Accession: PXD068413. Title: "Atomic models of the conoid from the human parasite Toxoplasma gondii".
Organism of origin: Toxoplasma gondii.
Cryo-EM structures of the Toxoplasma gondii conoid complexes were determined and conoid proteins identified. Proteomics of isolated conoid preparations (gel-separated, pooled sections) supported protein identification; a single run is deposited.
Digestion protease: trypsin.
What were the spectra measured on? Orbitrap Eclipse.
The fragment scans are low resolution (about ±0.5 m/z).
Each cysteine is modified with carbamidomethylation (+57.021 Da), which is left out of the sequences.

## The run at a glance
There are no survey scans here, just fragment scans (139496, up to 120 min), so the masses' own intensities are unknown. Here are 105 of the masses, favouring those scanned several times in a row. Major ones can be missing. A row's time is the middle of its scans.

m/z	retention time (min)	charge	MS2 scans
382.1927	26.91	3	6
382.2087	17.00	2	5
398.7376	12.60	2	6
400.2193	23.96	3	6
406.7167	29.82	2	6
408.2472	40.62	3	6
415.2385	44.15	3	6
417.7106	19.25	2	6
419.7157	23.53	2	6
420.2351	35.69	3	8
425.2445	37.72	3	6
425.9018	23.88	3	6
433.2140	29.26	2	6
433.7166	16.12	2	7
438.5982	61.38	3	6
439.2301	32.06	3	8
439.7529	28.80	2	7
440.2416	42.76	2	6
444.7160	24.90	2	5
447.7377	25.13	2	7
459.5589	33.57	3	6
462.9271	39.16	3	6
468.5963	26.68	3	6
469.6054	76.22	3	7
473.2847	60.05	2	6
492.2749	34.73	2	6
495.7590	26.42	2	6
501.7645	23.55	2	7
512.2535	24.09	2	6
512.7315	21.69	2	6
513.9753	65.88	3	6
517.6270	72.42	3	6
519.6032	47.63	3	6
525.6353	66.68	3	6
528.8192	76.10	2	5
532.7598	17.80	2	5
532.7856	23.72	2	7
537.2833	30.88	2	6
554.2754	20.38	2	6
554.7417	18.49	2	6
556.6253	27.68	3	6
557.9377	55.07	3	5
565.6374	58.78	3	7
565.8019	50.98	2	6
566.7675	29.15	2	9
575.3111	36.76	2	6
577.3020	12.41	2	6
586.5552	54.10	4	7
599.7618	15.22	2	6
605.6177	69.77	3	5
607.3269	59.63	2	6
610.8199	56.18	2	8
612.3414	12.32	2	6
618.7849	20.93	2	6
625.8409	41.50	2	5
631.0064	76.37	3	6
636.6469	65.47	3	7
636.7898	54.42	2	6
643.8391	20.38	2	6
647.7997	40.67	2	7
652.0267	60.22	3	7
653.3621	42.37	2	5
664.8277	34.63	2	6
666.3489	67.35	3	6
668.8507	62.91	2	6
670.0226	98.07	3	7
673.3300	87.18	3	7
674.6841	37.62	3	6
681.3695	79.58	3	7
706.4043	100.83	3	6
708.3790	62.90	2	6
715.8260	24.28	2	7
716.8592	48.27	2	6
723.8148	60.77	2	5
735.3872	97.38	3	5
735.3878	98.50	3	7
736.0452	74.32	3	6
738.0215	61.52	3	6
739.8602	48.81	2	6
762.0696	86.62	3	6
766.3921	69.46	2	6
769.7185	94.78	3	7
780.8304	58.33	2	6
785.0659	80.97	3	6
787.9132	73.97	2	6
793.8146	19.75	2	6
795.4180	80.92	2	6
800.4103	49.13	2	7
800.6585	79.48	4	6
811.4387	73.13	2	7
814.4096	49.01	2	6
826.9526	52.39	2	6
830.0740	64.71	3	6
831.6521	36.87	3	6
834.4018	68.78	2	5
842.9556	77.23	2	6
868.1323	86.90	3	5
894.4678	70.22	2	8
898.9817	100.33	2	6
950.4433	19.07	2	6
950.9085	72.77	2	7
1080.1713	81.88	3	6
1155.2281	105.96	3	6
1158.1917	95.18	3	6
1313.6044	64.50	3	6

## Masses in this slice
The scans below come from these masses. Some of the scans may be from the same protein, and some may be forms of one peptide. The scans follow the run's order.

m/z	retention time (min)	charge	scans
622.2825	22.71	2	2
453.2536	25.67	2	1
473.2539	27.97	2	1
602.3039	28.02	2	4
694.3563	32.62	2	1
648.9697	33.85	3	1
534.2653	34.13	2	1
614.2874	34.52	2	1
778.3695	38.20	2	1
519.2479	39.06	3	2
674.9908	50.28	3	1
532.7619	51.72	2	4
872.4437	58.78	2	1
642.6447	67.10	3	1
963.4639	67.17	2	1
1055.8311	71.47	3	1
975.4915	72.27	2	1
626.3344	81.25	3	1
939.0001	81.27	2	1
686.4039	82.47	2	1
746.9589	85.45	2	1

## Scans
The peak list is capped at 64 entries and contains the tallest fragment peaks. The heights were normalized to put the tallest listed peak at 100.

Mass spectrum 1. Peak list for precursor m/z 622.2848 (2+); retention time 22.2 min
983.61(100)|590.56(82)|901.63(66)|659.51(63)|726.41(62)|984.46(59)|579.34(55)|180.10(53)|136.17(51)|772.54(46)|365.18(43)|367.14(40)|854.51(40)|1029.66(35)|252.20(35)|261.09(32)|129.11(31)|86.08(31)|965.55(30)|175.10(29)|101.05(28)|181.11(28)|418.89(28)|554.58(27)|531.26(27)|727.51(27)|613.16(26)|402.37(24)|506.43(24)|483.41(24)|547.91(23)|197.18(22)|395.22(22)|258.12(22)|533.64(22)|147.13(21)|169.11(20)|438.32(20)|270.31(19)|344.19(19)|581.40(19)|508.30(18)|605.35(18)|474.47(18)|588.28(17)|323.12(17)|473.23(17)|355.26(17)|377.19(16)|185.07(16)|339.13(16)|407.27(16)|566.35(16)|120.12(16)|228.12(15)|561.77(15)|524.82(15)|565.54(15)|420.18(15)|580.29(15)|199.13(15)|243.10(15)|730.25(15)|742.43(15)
Putative peptide: IM[Oxidation]EQFSDTTR (confidence 0.99)
Source protein: Replication factor C subunit 4, putative (TGME49_210960, A0A125YWJ7)
Labelled peaks:
y8	983.61
y6	726.41
y8+i	984.46
y5	579.34
y7	854.51
b2	261.09
y8-H2O	965.55
y1	175.10
y6+i	727.51
y3	377.19
imm F	120.12
y5+i	580.29
b2-H2O	243.10

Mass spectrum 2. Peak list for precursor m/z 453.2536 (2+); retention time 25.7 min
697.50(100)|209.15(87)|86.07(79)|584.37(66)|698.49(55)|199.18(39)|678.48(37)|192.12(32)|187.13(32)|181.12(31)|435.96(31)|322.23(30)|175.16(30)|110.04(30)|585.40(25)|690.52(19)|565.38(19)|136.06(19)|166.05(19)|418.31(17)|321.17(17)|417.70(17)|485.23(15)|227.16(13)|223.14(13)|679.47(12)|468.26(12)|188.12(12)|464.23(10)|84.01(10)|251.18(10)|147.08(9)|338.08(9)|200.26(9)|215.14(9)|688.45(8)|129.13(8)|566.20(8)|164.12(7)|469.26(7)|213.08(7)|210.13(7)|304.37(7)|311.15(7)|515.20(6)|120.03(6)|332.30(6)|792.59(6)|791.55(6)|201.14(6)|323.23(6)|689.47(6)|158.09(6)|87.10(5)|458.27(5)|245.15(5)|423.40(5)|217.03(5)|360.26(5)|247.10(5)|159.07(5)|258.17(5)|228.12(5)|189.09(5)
Putative peptide: AHLVFYR (confidence 0.99)
Source protein: Cytochrome b (MT-CYB, O20672)
Labelled peaks:
y5	697.50
b2	209.15
imm L/I	86.07
y4	584.37
y5+i	698.49
a2	181.12
b3	322.23
y1	175.16
imm H	110.04
y4+i	585.40
imm Y	136.06
y2-NH3	321.17
y6²⁺	417.70
y3	485.23
y3-NH3	468.26
y2	338.08
imm F	120.03
y1-NH3	158.09

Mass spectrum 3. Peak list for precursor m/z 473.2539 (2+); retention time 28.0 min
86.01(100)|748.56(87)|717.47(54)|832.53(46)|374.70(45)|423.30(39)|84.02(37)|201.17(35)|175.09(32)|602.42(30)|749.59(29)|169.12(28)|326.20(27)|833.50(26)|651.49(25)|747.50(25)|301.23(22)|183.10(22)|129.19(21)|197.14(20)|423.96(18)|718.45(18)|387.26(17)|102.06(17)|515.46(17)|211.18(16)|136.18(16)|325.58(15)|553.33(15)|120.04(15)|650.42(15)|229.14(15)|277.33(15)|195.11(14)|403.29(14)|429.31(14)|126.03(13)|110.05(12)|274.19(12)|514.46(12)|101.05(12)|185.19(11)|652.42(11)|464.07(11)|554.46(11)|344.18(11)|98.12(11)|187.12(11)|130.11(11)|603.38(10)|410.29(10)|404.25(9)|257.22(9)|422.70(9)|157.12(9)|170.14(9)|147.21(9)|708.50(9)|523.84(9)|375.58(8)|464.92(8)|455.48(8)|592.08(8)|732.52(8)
Putative peptide: LDDSQLVR (confidence 0.98)
Source protein: Replication factor C subunit 4, putative (TGME49_210960, A0A125YWJ7)
Labelled peaks:
y6	717.47
y7	832.53
a2	201.17
y1	175.09
y5	602.42
b3-H2O	326.20
y7+i	833.50
y6+i	718.45
y3	387.26
y4	515.46
b2-H2O	211.18
b2	229.14
y2	274.19
b3	344.18
y5+i	603.38
y2-NH3	257.22
y1-H2O	157.12

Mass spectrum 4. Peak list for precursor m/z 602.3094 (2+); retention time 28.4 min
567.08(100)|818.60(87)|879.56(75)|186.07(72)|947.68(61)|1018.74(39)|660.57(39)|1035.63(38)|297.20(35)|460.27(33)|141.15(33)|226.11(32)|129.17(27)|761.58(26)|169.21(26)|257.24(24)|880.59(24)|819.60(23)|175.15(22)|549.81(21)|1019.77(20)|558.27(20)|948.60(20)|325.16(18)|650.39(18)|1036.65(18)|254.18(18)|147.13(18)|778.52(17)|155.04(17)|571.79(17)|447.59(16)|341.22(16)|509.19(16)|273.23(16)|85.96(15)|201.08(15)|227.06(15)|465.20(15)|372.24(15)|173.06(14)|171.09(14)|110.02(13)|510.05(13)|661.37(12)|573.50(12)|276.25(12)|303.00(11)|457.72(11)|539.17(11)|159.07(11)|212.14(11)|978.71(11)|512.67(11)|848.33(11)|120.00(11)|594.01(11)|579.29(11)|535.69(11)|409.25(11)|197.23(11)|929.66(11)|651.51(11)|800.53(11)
Putative peptide: APGVTQAEFQR (confidence 0.99)
Source protein: SAC3/GANP family protein (TGME49_250830, A0A125YZ84)
Labelled peaks:
y10²⁺	567.08
y7	879.56
y9	1035.63
a4	297.20
a2	141.15
b3	226.11
b2	169.21
y7+i	880.59
y1	175.15
b4	325.16
y5	650.39
y9+i	1036.65
y6	778.52
y8	978.71
imm F	120.00
y4	579.29

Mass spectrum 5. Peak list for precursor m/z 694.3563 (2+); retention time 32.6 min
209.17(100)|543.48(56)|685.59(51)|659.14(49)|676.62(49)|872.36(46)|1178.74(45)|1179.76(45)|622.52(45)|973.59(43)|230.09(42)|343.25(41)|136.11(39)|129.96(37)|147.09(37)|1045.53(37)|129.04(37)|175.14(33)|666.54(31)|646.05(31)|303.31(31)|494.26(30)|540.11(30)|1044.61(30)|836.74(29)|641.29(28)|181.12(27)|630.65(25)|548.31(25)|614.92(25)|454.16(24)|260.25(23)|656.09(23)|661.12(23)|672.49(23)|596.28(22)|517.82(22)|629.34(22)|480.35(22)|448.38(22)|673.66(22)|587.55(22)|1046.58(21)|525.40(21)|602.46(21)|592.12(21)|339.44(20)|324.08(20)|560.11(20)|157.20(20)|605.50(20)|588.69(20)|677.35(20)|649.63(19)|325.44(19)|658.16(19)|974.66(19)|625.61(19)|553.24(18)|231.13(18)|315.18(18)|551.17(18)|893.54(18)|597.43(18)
Putative peptide: AHDQVDVQYALK at M+1 (confidence 0.99)
Source protein: SAC3/GANP family protein (TGME49_250830, A0A125YZ84)
Labelled peaks:
b2	209.17
y10	1178.74
y5	622.52
imm Y	136.11
y1	147.09
b6	666.54
y4	494.26
y7	836.74
a2	181.12
y2	260.25
b3	324.08
y5-NH3	605.50
b5	551.17
b8	893.54

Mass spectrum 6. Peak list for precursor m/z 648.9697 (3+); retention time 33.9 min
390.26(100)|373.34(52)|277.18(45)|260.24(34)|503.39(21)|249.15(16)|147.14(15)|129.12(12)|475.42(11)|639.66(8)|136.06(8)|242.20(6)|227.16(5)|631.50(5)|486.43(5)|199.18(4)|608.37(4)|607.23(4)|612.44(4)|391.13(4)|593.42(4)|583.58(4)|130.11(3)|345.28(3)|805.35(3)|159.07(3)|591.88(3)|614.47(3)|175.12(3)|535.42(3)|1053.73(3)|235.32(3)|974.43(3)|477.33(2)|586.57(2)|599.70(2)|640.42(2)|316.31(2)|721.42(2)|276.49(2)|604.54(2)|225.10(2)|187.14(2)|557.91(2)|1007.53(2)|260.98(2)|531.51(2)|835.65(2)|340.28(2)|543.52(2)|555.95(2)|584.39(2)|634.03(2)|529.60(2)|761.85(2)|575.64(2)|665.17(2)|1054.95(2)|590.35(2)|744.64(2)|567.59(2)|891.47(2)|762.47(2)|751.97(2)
Putative peptide: unidentified

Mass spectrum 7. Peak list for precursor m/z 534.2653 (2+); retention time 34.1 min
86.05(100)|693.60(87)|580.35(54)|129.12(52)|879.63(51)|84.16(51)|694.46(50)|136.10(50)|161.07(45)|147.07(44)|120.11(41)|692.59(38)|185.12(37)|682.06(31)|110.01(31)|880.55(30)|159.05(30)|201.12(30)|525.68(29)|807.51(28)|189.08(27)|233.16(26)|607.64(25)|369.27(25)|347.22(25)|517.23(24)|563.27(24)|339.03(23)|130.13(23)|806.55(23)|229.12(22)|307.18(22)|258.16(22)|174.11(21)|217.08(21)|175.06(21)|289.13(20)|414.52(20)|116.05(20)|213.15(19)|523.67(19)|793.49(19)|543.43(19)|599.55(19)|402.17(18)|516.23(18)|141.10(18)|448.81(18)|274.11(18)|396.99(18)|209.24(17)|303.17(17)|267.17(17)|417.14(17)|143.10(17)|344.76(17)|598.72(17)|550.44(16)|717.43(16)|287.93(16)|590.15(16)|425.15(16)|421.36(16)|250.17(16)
Putative peptide: TSSVLCLCK (confidence 0.99)
Source protein: Replication factor C subunit 4, putative (TGME49_210960, A0A125YWJ7)
Labelled peaks:
imm L/I	86.05
y5	693.60
y4	580.35
y1-H2O	129.12
y7	879.63
y5+i	694.46
a2	161.07
y1	147.07
y7+i	880.55
b2	189.08
y5²⁺ or a4	347.22
y4-NH3	563.27
y2	307.18
b3-H2O	258.16
y2-H2O	289.13
y6²⁺	396.99

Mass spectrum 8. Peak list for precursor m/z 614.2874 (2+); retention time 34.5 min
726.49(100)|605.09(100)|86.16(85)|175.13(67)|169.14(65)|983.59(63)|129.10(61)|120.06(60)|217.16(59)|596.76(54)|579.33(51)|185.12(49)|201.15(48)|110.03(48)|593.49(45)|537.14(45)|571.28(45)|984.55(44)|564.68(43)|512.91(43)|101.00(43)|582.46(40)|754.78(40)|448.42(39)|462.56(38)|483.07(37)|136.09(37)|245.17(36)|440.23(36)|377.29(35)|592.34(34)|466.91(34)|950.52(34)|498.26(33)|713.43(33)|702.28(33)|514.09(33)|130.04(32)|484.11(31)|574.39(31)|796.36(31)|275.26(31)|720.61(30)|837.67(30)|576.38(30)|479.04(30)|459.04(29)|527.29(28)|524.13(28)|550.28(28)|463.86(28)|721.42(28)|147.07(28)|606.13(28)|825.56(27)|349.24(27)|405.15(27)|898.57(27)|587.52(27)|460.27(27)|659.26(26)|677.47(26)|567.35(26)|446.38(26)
Compared with scan 1, this peptide measures about 15.99 Da lighter. Recurring here: that scan's y1, y3, y5, y6 and y8. Moved by the same mass: scan 1's b2 to 245.17.
Putative peptide: IMEQFSDTTR (confidence 0.99)
Source protein: Replication factor C subunit 4, putative (TGME49_210960, A0A125YWJ7)
Labelled peaks:
y6	726.49
precursor-H2O²⁺	605.09
y1	175.13
y8	983.59
imm F	120.06
a2	217.16
y5	579.33
y8+i	984.55
b2	245.17
y3	377.29

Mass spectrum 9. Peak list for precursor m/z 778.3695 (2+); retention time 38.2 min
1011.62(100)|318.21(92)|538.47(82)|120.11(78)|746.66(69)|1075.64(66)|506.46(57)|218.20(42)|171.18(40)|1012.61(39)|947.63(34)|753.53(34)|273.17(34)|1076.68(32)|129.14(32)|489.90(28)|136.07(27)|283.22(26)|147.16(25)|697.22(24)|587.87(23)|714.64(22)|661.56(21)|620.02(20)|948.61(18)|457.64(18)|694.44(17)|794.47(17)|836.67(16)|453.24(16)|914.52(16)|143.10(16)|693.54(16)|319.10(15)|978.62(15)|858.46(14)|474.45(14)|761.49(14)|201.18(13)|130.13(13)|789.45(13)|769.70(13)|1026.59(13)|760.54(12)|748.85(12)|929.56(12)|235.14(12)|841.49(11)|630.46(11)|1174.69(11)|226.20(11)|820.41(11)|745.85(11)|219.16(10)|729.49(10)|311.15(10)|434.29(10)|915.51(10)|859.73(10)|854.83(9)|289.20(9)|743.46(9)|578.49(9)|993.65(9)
Putative peptide: VAFYPHM[Oxidation]LM[Oxidation]TDAK (confidence 0.99)
Source protein: Cytochrome b (MT-CYB, O20672)
Labelled peaks:
b3	318.21
y9²⁺	538.47
imm F	120.11
y9	1075.64
y2	218.20
b2	171.18
y9+i	1076.68
y1-H2O	129.14
y8²⁺	489.90
imm Y	136.07
y1	147.16
y10²⁺	620.02
y6	694.44
a4	453.24
a2	143.10
y11²⁺	693.54
y8	978.62
y2-NH3	201.18
precursor-H2O²⁺	769.70
y7	841.49
y4	434.29

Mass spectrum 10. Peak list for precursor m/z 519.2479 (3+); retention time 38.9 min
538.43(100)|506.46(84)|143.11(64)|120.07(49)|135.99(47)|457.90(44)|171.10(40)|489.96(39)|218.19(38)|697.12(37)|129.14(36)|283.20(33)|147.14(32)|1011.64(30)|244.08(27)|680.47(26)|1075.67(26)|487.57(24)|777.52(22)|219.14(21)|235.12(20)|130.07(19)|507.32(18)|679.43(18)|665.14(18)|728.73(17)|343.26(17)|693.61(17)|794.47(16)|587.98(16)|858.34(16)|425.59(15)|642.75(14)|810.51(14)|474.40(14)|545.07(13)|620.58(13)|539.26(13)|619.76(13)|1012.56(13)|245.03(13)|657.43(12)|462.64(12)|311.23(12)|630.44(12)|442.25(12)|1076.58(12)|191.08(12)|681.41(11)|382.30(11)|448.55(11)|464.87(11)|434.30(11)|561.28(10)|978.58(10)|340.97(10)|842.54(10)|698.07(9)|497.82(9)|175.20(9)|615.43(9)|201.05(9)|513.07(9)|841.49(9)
Same neutral mass as scan 9, at another charge. Recurring here: that scan's y4, y7, y8, y8²⁺, y9, y9²⁺, y10²⁺ and y11²⁺.
Putative peptide: VAFYPHM[Oxidation]LM[Oxidation]TDAK (confidence 0.99)
Source protein: Cytochrome b (MT-CYB, O20672)
Labelled peaks:
y9²⁺	538.43
a2	143.11
imm F	120.07
imm Y	135.99
b2	171.10
y8²⁺	489.96
y2	218.19
y1-H2O	129.14
y1	147.14
y9	1075.67
y12²⁺	728.73
y11²⁺	693.61
y10²⁺	619.76
y9+i	1076.58
y4	434.30
y8	978.58
y2-NH3	201.05
y7	841.49

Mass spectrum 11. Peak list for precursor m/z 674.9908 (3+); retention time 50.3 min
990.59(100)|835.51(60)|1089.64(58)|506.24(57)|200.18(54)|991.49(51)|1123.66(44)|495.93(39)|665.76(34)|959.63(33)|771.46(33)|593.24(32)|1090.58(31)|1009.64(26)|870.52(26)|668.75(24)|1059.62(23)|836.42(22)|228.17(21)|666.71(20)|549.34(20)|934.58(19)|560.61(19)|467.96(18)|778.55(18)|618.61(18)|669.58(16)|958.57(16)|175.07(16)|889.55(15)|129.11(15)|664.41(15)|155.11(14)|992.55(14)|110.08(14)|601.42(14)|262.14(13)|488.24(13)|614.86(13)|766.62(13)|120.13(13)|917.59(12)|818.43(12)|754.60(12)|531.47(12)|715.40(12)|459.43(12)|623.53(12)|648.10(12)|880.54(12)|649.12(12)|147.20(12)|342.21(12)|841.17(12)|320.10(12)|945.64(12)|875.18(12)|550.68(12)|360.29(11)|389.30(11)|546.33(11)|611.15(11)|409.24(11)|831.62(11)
Putative peptide: YRPETLDDVVGNDQVM[Oxidation]R (confidence 0.99)
Source protein: Replication factor C subunit 4, putative (TGME49_210960, A0A125YWJ7)
Labelled peaks:
b8	990.59
y7	835.51
b9	1089.64
b8+i	991.49
b8²⁺	495.93
b9+i	1090.58
y7+i	836.42
y4	549.34
y8	934.58
y8²⁺	467.96
y6	778.55
y5	664.41
y7-NH3	818.43
b11²⁺ or y11-H2O²⁺	623.53
a3	389.30
b4	546.33

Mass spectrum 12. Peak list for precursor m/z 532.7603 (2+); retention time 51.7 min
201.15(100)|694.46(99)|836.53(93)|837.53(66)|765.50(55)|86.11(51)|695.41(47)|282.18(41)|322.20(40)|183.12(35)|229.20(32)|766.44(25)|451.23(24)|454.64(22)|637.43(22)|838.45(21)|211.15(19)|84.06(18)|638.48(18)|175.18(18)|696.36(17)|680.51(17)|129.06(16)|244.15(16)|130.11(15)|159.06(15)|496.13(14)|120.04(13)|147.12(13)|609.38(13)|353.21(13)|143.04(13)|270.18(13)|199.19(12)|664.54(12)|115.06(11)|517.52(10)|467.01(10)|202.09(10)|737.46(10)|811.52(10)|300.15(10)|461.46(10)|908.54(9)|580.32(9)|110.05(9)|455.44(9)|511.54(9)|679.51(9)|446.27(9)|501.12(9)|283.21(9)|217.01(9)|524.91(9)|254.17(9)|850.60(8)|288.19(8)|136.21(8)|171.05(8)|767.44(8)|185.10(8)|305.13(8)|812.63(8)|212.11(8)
Putative peptide: EVAAGWEFR (confidence 0.99)
Source protein: Cytochrome b (MT-CYB, O20672)
Labelled peaks:
a2	201.15
y5	694.46
y7	836.53
y6	765.50
y5+i	695.41
b3-H2O	282.18
y2	322.20
b2	229.20
y6+i	766.44
y3	451.23
y4	637.43
b2-H2O	211.15
y1	175.18
imm W	159.06
imm F	120.04
b4-H2O	353.21
b3	300.15
y2-NH3	305.13

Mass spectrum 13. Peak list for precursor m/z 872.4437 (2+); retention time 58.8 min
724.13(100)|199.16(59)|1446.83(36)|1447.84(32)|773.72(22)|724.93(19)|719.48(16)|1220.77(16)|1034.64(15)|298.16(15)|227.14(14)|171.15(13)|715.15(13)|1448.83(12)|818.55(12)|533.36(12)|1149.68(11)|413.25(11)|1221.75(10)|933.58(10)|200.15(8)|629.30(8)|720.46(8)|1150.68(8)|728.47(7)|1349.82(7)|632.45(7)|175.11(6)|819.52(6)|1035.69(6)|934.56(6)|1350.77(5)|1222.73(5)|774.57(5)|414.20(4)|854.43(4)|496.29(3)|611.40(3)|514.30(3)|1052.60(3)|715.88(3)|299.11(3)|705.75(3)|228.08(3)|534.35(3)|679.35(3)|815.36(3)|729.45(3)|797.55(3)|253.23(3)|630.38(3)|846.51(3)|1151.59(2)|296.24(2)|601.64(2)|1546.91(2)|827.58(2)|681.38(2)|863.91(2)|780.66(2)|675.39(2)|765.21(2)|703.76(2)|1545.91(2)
Putative peptide: VVVPEADTDVSVGSVDR (confidence 0.99)
Source protein: Transmembrane protein (TGME49_206340, A0A125YKD8)
Labelled peaks:
y14²⁺	724.13
b2	199.16
y14	1446.83
y14+i	1447.84
y15²⁺	773.72
y7	719.48
y12	1220.77
y10	1034.64
b3	298.16
a2	171.15
y14-H2O²⁺	715.15
y8	818.55
y5	533.36
y11	1149.68
y12+i	1221.75
y9	933.58
y7+i	720.46
y11+i	1150.68
y13	1349.82
y6	632.45
y1	175.11
y8+i	819.52
y10+i	1035.69
y9+i	934.56
y13+i	1350.77
y5+i	534.35
y15+i	1546.91
y13²⁺	675.39
y15	1545.91

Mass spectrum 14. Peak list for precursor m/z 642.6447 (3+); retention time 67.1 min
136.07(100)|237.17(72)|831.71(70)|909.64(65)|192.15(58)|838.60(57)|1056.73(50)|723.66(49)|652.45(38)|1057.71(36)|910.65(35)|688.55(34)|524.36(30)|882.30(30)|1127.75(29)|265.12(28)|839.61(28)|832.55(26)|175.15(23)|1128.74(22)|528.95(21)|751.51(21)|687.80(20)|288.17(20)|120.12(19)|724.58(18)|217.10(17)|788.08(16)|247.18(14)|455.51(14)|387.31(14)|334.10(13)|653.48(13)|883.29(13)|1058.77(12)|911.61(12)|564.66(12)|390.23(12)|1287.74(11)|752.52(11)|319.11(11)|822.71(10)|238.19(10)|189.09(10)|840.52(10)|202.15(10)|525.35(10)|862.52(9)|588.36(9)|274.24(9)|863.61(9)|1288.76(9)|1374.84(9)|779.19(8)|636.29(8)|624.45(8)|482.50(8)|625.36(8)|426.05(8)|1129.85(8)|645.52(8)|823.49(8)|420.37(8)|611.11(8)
Putative peptide: YTSEASCAFASVQHLVR (confidence 0.99)
Source protein: Cytochrome b (MT-CYB, O20672)
Labelled peaks:
imm Y	136.07
a2	237.17
y15²⁺	831.71
y8	909.64
y7	838.60
y9	1056.73
y13²⁺	723.66
y5	652.45
y9+i	1057.71
y8+i	910.65
y4	524.36
y16²⁺	882.30
y10	1127.75
b2	265.12
y7+i	839.61
y1	175.15
y10+i	1128.74
y9²⁺	528.95
y6	751.51
y12²⁺	687.80
imm F	120.12
y14²⁺	788.08
b2-H2O	247.18
y8²⁺	455.51
y3	387.31
b3-H2O	334.10
y5+i	653.48
y10²⁺	564.66
y11	1287.74
y6+i	752.52
y4+i	525.35
b11²⁺ or y16³⁺	588.36
y2	274.24
y11+i	1288.76
y12	1374.84

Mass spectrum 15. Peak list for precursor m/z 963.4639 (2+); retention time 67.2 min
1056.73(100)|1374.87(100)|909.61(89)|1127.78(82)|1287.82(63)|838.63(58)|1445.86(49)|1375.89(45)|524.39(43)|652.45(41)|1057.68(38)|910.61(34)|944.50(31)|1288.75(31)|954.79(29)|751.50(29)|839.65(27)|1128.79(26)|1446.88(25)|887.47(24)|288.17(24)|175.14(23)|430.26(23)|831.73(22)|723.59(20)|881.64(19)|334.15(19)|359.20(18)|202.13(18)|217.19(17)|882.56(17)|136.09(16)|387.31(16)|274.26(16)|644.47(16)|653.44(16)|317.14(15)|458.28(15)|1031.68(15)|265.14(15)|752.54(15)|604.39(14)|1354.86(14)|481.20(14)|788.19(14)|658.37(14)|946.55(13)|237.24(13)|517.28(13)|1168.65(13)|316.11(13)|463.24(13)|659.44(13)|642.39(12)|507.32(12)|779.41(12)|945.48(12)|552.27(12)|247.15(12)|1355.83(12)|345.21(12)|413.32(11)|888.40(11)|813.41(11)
The same neutral mass as scan 14, in a different charge state and at about the same time. Recurring here: that scan's y8, y9, y10, y11, y12, y13²⁺, y14²⁺ and y15²⁺.
Putative peptide: YTSEASCAFASVQHLVR (confidence 0.99)
Source protein: Cytochrome b (MT-CYB, O20672)
Labelled peaks:
y9	1056.73
y12	1374.87
y8	909.61
y10	1127.78
y11	1287.82
y7	838.63
y13	1445.86
y12+i	1375.89
y4	524.39
y5	652.45
y9+i	1057.68
y8+i	910.61
y11+i	1288.75
precursor-H2O²⁺	954.79
y6	751.50
y7+i	839.65
y10+i	1128.79
y13+i	1446.88
y1	175.14
y15²⁺	831.73
y13²⁺	723.59
y3	387.31
y2	274.26
y11²⁺	644.47
y5+i	653.44
b2	265.14
y6+i	752.54
b4	481.20
y14²⁺	788.19
a2	237.24
b4-H2O	463.24
y4-NH3	507.32
b5	552.27
b2-H2O	247.15

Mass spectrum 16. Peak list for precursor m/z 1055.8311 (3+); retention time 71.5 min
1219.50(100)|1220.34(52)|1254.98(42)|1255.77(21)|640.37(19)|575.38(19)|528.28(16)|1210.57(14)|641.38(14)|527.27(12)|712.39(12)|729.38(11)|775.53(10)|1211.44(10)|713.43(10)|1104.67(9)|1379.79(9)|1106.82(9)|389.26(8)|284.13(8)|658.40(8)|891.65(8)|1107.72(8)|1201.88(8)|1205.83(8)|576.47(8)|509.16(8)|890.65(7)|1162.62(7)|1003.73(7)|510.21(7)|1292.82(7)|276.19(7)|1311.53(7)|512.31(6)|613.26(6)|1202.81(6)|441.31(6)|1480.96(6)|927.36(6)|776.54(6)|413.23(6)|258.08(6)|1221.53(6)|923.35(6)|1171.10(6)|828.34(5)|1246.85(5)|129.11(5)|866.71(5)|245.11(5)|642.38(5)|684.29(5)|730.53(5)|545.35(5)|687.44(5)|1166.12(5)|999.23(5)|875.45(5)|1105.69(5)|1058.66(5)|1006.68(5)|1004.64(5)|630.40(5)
Putative peptide: EGDENLAPQSQSGKDETSSTTLDSIWIEK (confidence 0.99)
Source protein: Replication factor C subunit 4, putative (TGME49_210960, A0A125YWJ7)
Labelled peaks:
y22²⁺	1219.50
y23²⁺	1254.98
b6-H2O	640.37
y4	575.38
b5-NH3	528.28
y22-NH3²⁺ or y22-H2O²⁺	1210.57
b5-H2O	527.27
b7-NH3 or b14-H2O²⁺	712.39
b7	729.38
y6	775.53
y9	1104.67
y12	1379.79
y20²⁺	1106.82
y3	389.26
b3-H2O	284.13
b6	658.40
y10	1205.83
y4+i	576.47
y7	890.65
y8	1003.73
y11	1292.82
y2	276.19
y13	1480.96
y6+i	776.54
b4-H2O	413.23
y1-H2O	129.11
b7+i	730.53
b5	545.35
y18²⁺	999.23
y9+i	1105.69
y8+i	1004.64

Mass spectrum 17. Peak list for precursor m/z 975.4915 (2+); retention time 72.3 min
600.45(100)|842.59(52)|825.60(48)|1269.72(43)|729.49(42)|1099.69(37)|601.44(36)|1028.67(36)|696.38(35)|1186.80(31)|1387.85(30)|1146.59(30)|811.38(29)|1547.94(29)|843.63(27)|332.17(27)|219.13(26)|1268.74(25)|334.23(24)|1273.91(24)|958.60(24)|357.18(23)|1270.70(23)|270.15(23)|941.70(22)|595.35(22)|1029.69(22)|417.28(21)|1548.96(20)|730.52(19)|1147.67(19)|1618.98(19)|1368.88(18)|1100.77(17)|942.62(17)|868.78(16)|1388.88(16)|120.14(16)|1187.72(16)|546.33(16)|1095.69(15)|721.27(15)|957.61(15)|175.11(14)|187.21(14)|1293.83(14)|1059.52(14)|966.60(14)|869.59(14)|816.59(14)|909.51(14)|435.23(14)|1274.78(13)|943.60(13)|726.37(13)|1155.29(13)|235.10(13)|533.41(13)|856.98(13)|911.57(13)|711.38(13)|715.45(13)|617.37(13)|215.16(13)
Putative peptide: FALACNSSASVIEPLQSR (confidence 0.99)
Source protein: Replication factor C subunit 4, putative (TGME49_210960, A0A125YWJ7)
Labelled peaks:
y5	600.45
y7	842.59
y7-NH3	825.60
y6	729.49
y10	1099.69
y5+i	601.44
y9	1028.67
y11	1186.80
y13	1387.85
y14	1547.94
y7+i	843.63
b3	332.17
b2	219.13
y12	1273.91
y8	941.70
y9+i	1029.69
y14+i	1548.96
y6+i	730.52
y15	1618.98
y10+i	1100.77
y8+i	942.62
y13+i	1388.88
y11+i	1187.72
y1	175.11
precursor-H2O²⁺	966.60
y12+i	1274.78

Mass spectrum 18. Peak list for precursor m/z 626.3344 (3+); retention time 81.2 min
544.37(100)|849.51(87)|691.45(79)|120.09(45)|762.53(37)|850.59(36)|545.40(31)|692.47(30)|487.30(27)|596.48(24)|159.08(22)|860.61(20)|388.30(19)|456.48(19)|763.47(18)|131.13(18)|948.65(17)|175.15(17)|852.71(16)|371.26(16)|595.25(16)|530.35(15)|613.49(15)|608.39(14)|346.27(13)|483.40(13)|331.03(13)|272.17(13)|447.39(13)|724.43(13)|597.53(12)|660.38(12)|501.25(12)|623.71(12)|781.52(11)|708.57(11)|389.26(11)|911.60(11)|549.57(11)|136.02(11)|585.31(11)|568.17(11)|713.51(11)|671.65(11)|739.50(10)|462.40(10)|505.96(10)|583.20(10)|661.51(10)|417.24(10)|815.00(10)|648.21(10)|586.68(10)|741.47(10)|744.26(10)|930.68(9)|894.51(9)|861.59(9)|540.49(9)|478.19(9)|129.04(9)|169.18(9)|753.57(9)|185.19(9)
Putative peptide: SALNNLQSTVSAFGVVNR (confidence 0.99)
Source protein: Replication factor C subunit 4, putative (TGME49_210960, A0A125YWJ7)
Labelled peaks:
y5	544.37
y8	849.51
y6	691.45
imm F	120.09
y7	762.53
y8+i	850.59
y5+i	545.40
y6+i	692.47
y4	487.30
b2	159.08
y3	388.30
b9-H2O²⁺	456.48
y7+i	763.47
a2	131.13
y9	948.65
y1	175.15
y3-NH3 or b7²⁺	371.26
y6²⁺	346.27
b3	272.17
b7-NH3	724.43
b10-H2O²⁺	505.96
b7	741.47

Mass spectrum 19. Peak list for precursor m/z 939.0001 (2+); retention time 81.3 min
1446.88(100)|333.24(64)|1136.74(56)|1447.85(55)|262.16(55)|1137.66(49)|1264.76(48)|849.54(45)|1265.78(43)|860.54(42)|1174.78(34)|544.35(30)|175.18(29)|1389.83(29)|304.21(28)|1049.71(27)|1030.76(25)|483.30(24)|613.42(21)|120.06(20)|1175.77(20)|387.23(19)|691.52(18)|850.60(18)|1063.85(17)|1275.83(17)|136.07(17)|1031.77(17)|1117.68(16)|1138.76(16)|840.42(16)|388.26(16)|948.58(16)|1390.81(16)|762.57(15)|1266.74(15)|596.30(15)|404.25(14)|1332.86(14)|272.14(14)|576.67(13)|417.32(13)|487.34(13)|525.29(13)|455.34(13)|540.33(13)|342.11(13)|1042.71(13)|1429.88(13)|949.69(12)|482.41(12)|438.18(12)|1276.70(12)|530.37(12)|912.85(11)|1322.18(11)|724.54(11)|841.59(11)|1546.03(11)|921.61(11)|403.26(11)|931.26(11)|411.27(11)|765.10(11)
Same neutral mass as scan 18, at another charge and at about the same time. Recurring here: scan 18's y1, y3, y4, y5, y6, y7, y8 and y9.
Putative peptide: SALNNLQSTVSAFGVVNR (confidence 0.99)
Source protein: Replication factor C subunit 4, putative (TGME49_210960, A0A125YWJ7)
Labelled peaks:
y11	1136.74
y11+i	1137.66
y12	1264.76
y8	849.54
y12+i	1265.78
y5	544.35
y1	175.18
y10	1049.71
b5-NH3	483.30
b6	613.42
imm F	120.06
y6	691.52
y8+i	850.60
y3	388.26
y9	948.58
b14	1390.81
y7	762.57
b6-NH3	596.30
b3 or y2-NH3	272.14
y4	487.34
y10²⁺	525.29
y9+i	949.69
b5-H2O	482.41
b7-NH3	724.54

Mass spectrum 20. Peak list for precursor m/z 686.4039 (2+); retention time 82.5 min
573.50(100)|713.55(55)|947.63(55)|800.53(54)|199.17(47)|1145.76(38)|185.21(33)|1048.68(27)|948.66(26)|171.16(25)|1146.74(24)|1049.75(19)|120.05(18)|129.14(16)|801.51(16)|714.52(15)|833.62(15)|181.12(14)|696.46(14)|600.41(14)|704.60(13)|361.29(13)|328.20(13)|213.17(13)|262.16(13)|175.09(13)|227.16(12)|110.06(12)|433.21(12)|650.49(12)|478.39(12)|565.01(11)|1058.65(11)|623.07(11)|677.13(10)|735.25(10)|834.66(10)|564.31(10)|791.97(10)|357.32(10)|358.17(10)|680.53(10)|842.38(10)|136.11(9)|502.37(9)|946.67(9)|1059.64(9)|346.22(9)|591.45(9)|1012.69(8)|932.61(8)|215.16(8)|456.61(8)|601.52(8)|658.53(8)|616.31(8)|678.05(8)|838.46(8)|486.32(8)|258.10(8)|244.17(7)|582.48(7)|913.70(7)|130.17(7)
Putative peptide: LLPTFSPLQLSR (confidence 0.99)
Source protein: RNA-editing substrate-binding complex 6 protein domain-containing protein (TGME49_286410, S8GGQ9)
Labelled peaks:
y10²⁺	573.50
y6	713.55
y8	947.63
y7	800.53
a2	199.17
y10	1145.76
y9	1048.68
y8+i	948.66
y10+i	1146.74
y9+i	1049.75
imm F	120.05
y7+i	801.51
y6+i	714.52
y6-NH3	696.46
y2	262.16
y1	175.09
b2	227.16
y3-H2O or y6²⁺	357.32
y5	616.31
y4-NH3	486.32
y2-H2O	244.17

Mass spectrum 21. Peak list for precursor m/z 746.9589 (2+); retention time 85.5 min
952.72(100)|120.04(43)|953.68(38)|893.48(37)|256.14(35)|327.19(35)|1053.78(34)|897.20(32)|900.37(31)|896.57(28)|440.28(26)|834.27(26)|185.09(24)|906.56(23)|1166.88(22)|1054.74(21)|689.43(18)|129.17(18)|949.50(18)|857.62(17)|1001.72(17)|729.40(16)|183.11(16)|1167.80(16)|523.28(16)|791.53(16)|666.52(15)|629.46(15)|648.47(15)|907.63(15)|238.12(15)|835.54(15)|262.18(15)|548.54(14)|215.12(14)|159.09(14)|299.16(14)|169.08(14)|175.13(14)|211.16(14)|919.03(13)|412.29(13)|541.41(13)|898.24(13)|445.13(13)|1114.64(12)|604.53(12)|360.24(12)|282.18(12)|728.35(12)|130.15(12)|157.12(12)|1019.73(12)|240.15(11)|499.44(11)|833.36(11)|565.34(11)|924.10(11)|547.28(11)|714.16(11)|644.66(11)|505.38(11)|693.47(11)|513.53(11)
Putative peptide: SPAALTPLLLQQLK (confidence 0.90)
Source protein: RNA-editing substrate-binding complex 6 protein domain-containing protein (TGME49_286410, S8GGQ9)
Labelled peaks:
y8	952.72
y8+i	953.68
b3	256.14
b4	327.19
y9	1053.78
b5	440.28
b2	185.09
y10	1166.88
y9+i	1054.74
y1-H2O	129.17
y10+i	1167.80
b6-H2O	523.28
y5	629.46
b3-H2O	238.12
a4	299.16
a5	412.29
b6	541.41
a2	157.12

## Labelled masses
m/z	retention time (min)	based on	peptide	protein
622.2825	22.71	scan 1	IM[Oxidation]EQFSDTTR	Replication factor C subunit 4, putative (A0A125YWJ7)
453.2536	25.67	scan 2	AHLVFYR	MT-CYB
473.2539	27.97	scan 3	LDDSQLVR	Replication factor C subunit 4, putative (A0A125YWJ7)
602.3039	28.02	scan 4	APGVTQAEFQR	SAC3/GANP family protein (A0A125YZ84)
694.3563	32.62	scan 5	AHDQVDVQYALK at M+1	SAC3/GANP family protein (A0A125YZ84)
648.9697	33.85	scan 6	unassigned	-
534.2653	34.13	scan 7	TSSVLCLCK	Replication factor C subunit 4, putative (A0A125YWJ7)
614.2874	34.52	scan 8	IMEQFSDTTR	Replication factor C subunit 4, putative (A0A125YWJ7)
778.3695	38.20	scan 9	VAFYPHM[Oxidation]LM[Oxidation]TDAK	MT-CYB
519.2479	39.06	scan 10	VAFYPHM[Oxidation]LM[Oxidation]TDAK	MT-CYB
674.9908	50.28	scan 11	YRPETLDDVVGNDQVM[Oxidation]R	Replication factor C subunit 4, putative (A0A125YWJ7)
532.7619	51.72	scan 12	EVAAGWEFR	MT-CYB
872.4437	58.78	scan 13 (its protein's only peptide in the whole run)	VVVPEADTDVSVGSVDR	Transmembrane protein (A0A125YKD8) (rests on one peptide)
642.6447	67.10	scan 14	YTSEASCAFASVQHLVR	MT-CYB
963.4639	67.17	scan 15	YTSEASCAFASVQHLVR	MT-CYB
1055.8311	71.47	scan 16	EGDENLAPQSQSGKDETSSTTLDSIWIEK	Replication factor C subunit 4, putative (A0A125YWJ7)
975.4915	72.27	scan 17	FALACNSSASVIEPLQSR	Replication factor C subunit 4, putative (A0A125YWJ7)
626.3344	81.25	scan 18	SALNNLQSTVSAFGVVNR	Replication factor C subunit 4, putative (A0A125YWJ7)
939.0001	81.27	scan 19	SALNNLQSTVSAFGVVNR	Replication factor C subunit 4, putative (A0A125YWJ7)
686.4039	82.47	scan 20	LLPTFSPLQLSR	RNA-editing substrate-binding complex 6 protein domain-containing protein (S8GGQ9)
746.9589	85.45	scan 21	SPAALTPLLLQQLK	RNA-editing substrate-binding complex 6 protein domain-containing protein (S8GGQ9)

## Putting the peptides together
- Scans 1, 3, 7, 8, 11, 16, 17, 18 and 19: 7 peptides of Replication factor C subunit 4, putative (TGME49_210960, A0A125YWJ7). These scans cover residues 9-54, 79-87, 153-180, 189-196 and 227-244 of its 351 residues.
- Scans 2, 9, 10, 12, 14 and 15: 4 peptides of Cytochrome b (MT-CYB, O20672). These scans cover residues 15-21, 54-79 and 213-225 of its 368 residues.
- Scans 4 and 5: 2 peptides of SAC3/GANP family protein (TGME49_250830, A0A125YZ84). These scans cover residues 2-12 and 235-246 of its 376 residues.
- Scans 20 and 21: 2 peptides of RNA-editing substrate-binding complex 6 protein domain-containing protein (TGME49_286410, S8GGQ9). These scans cover residues 1055-1066 and 1156-1169 of its 1759 residues.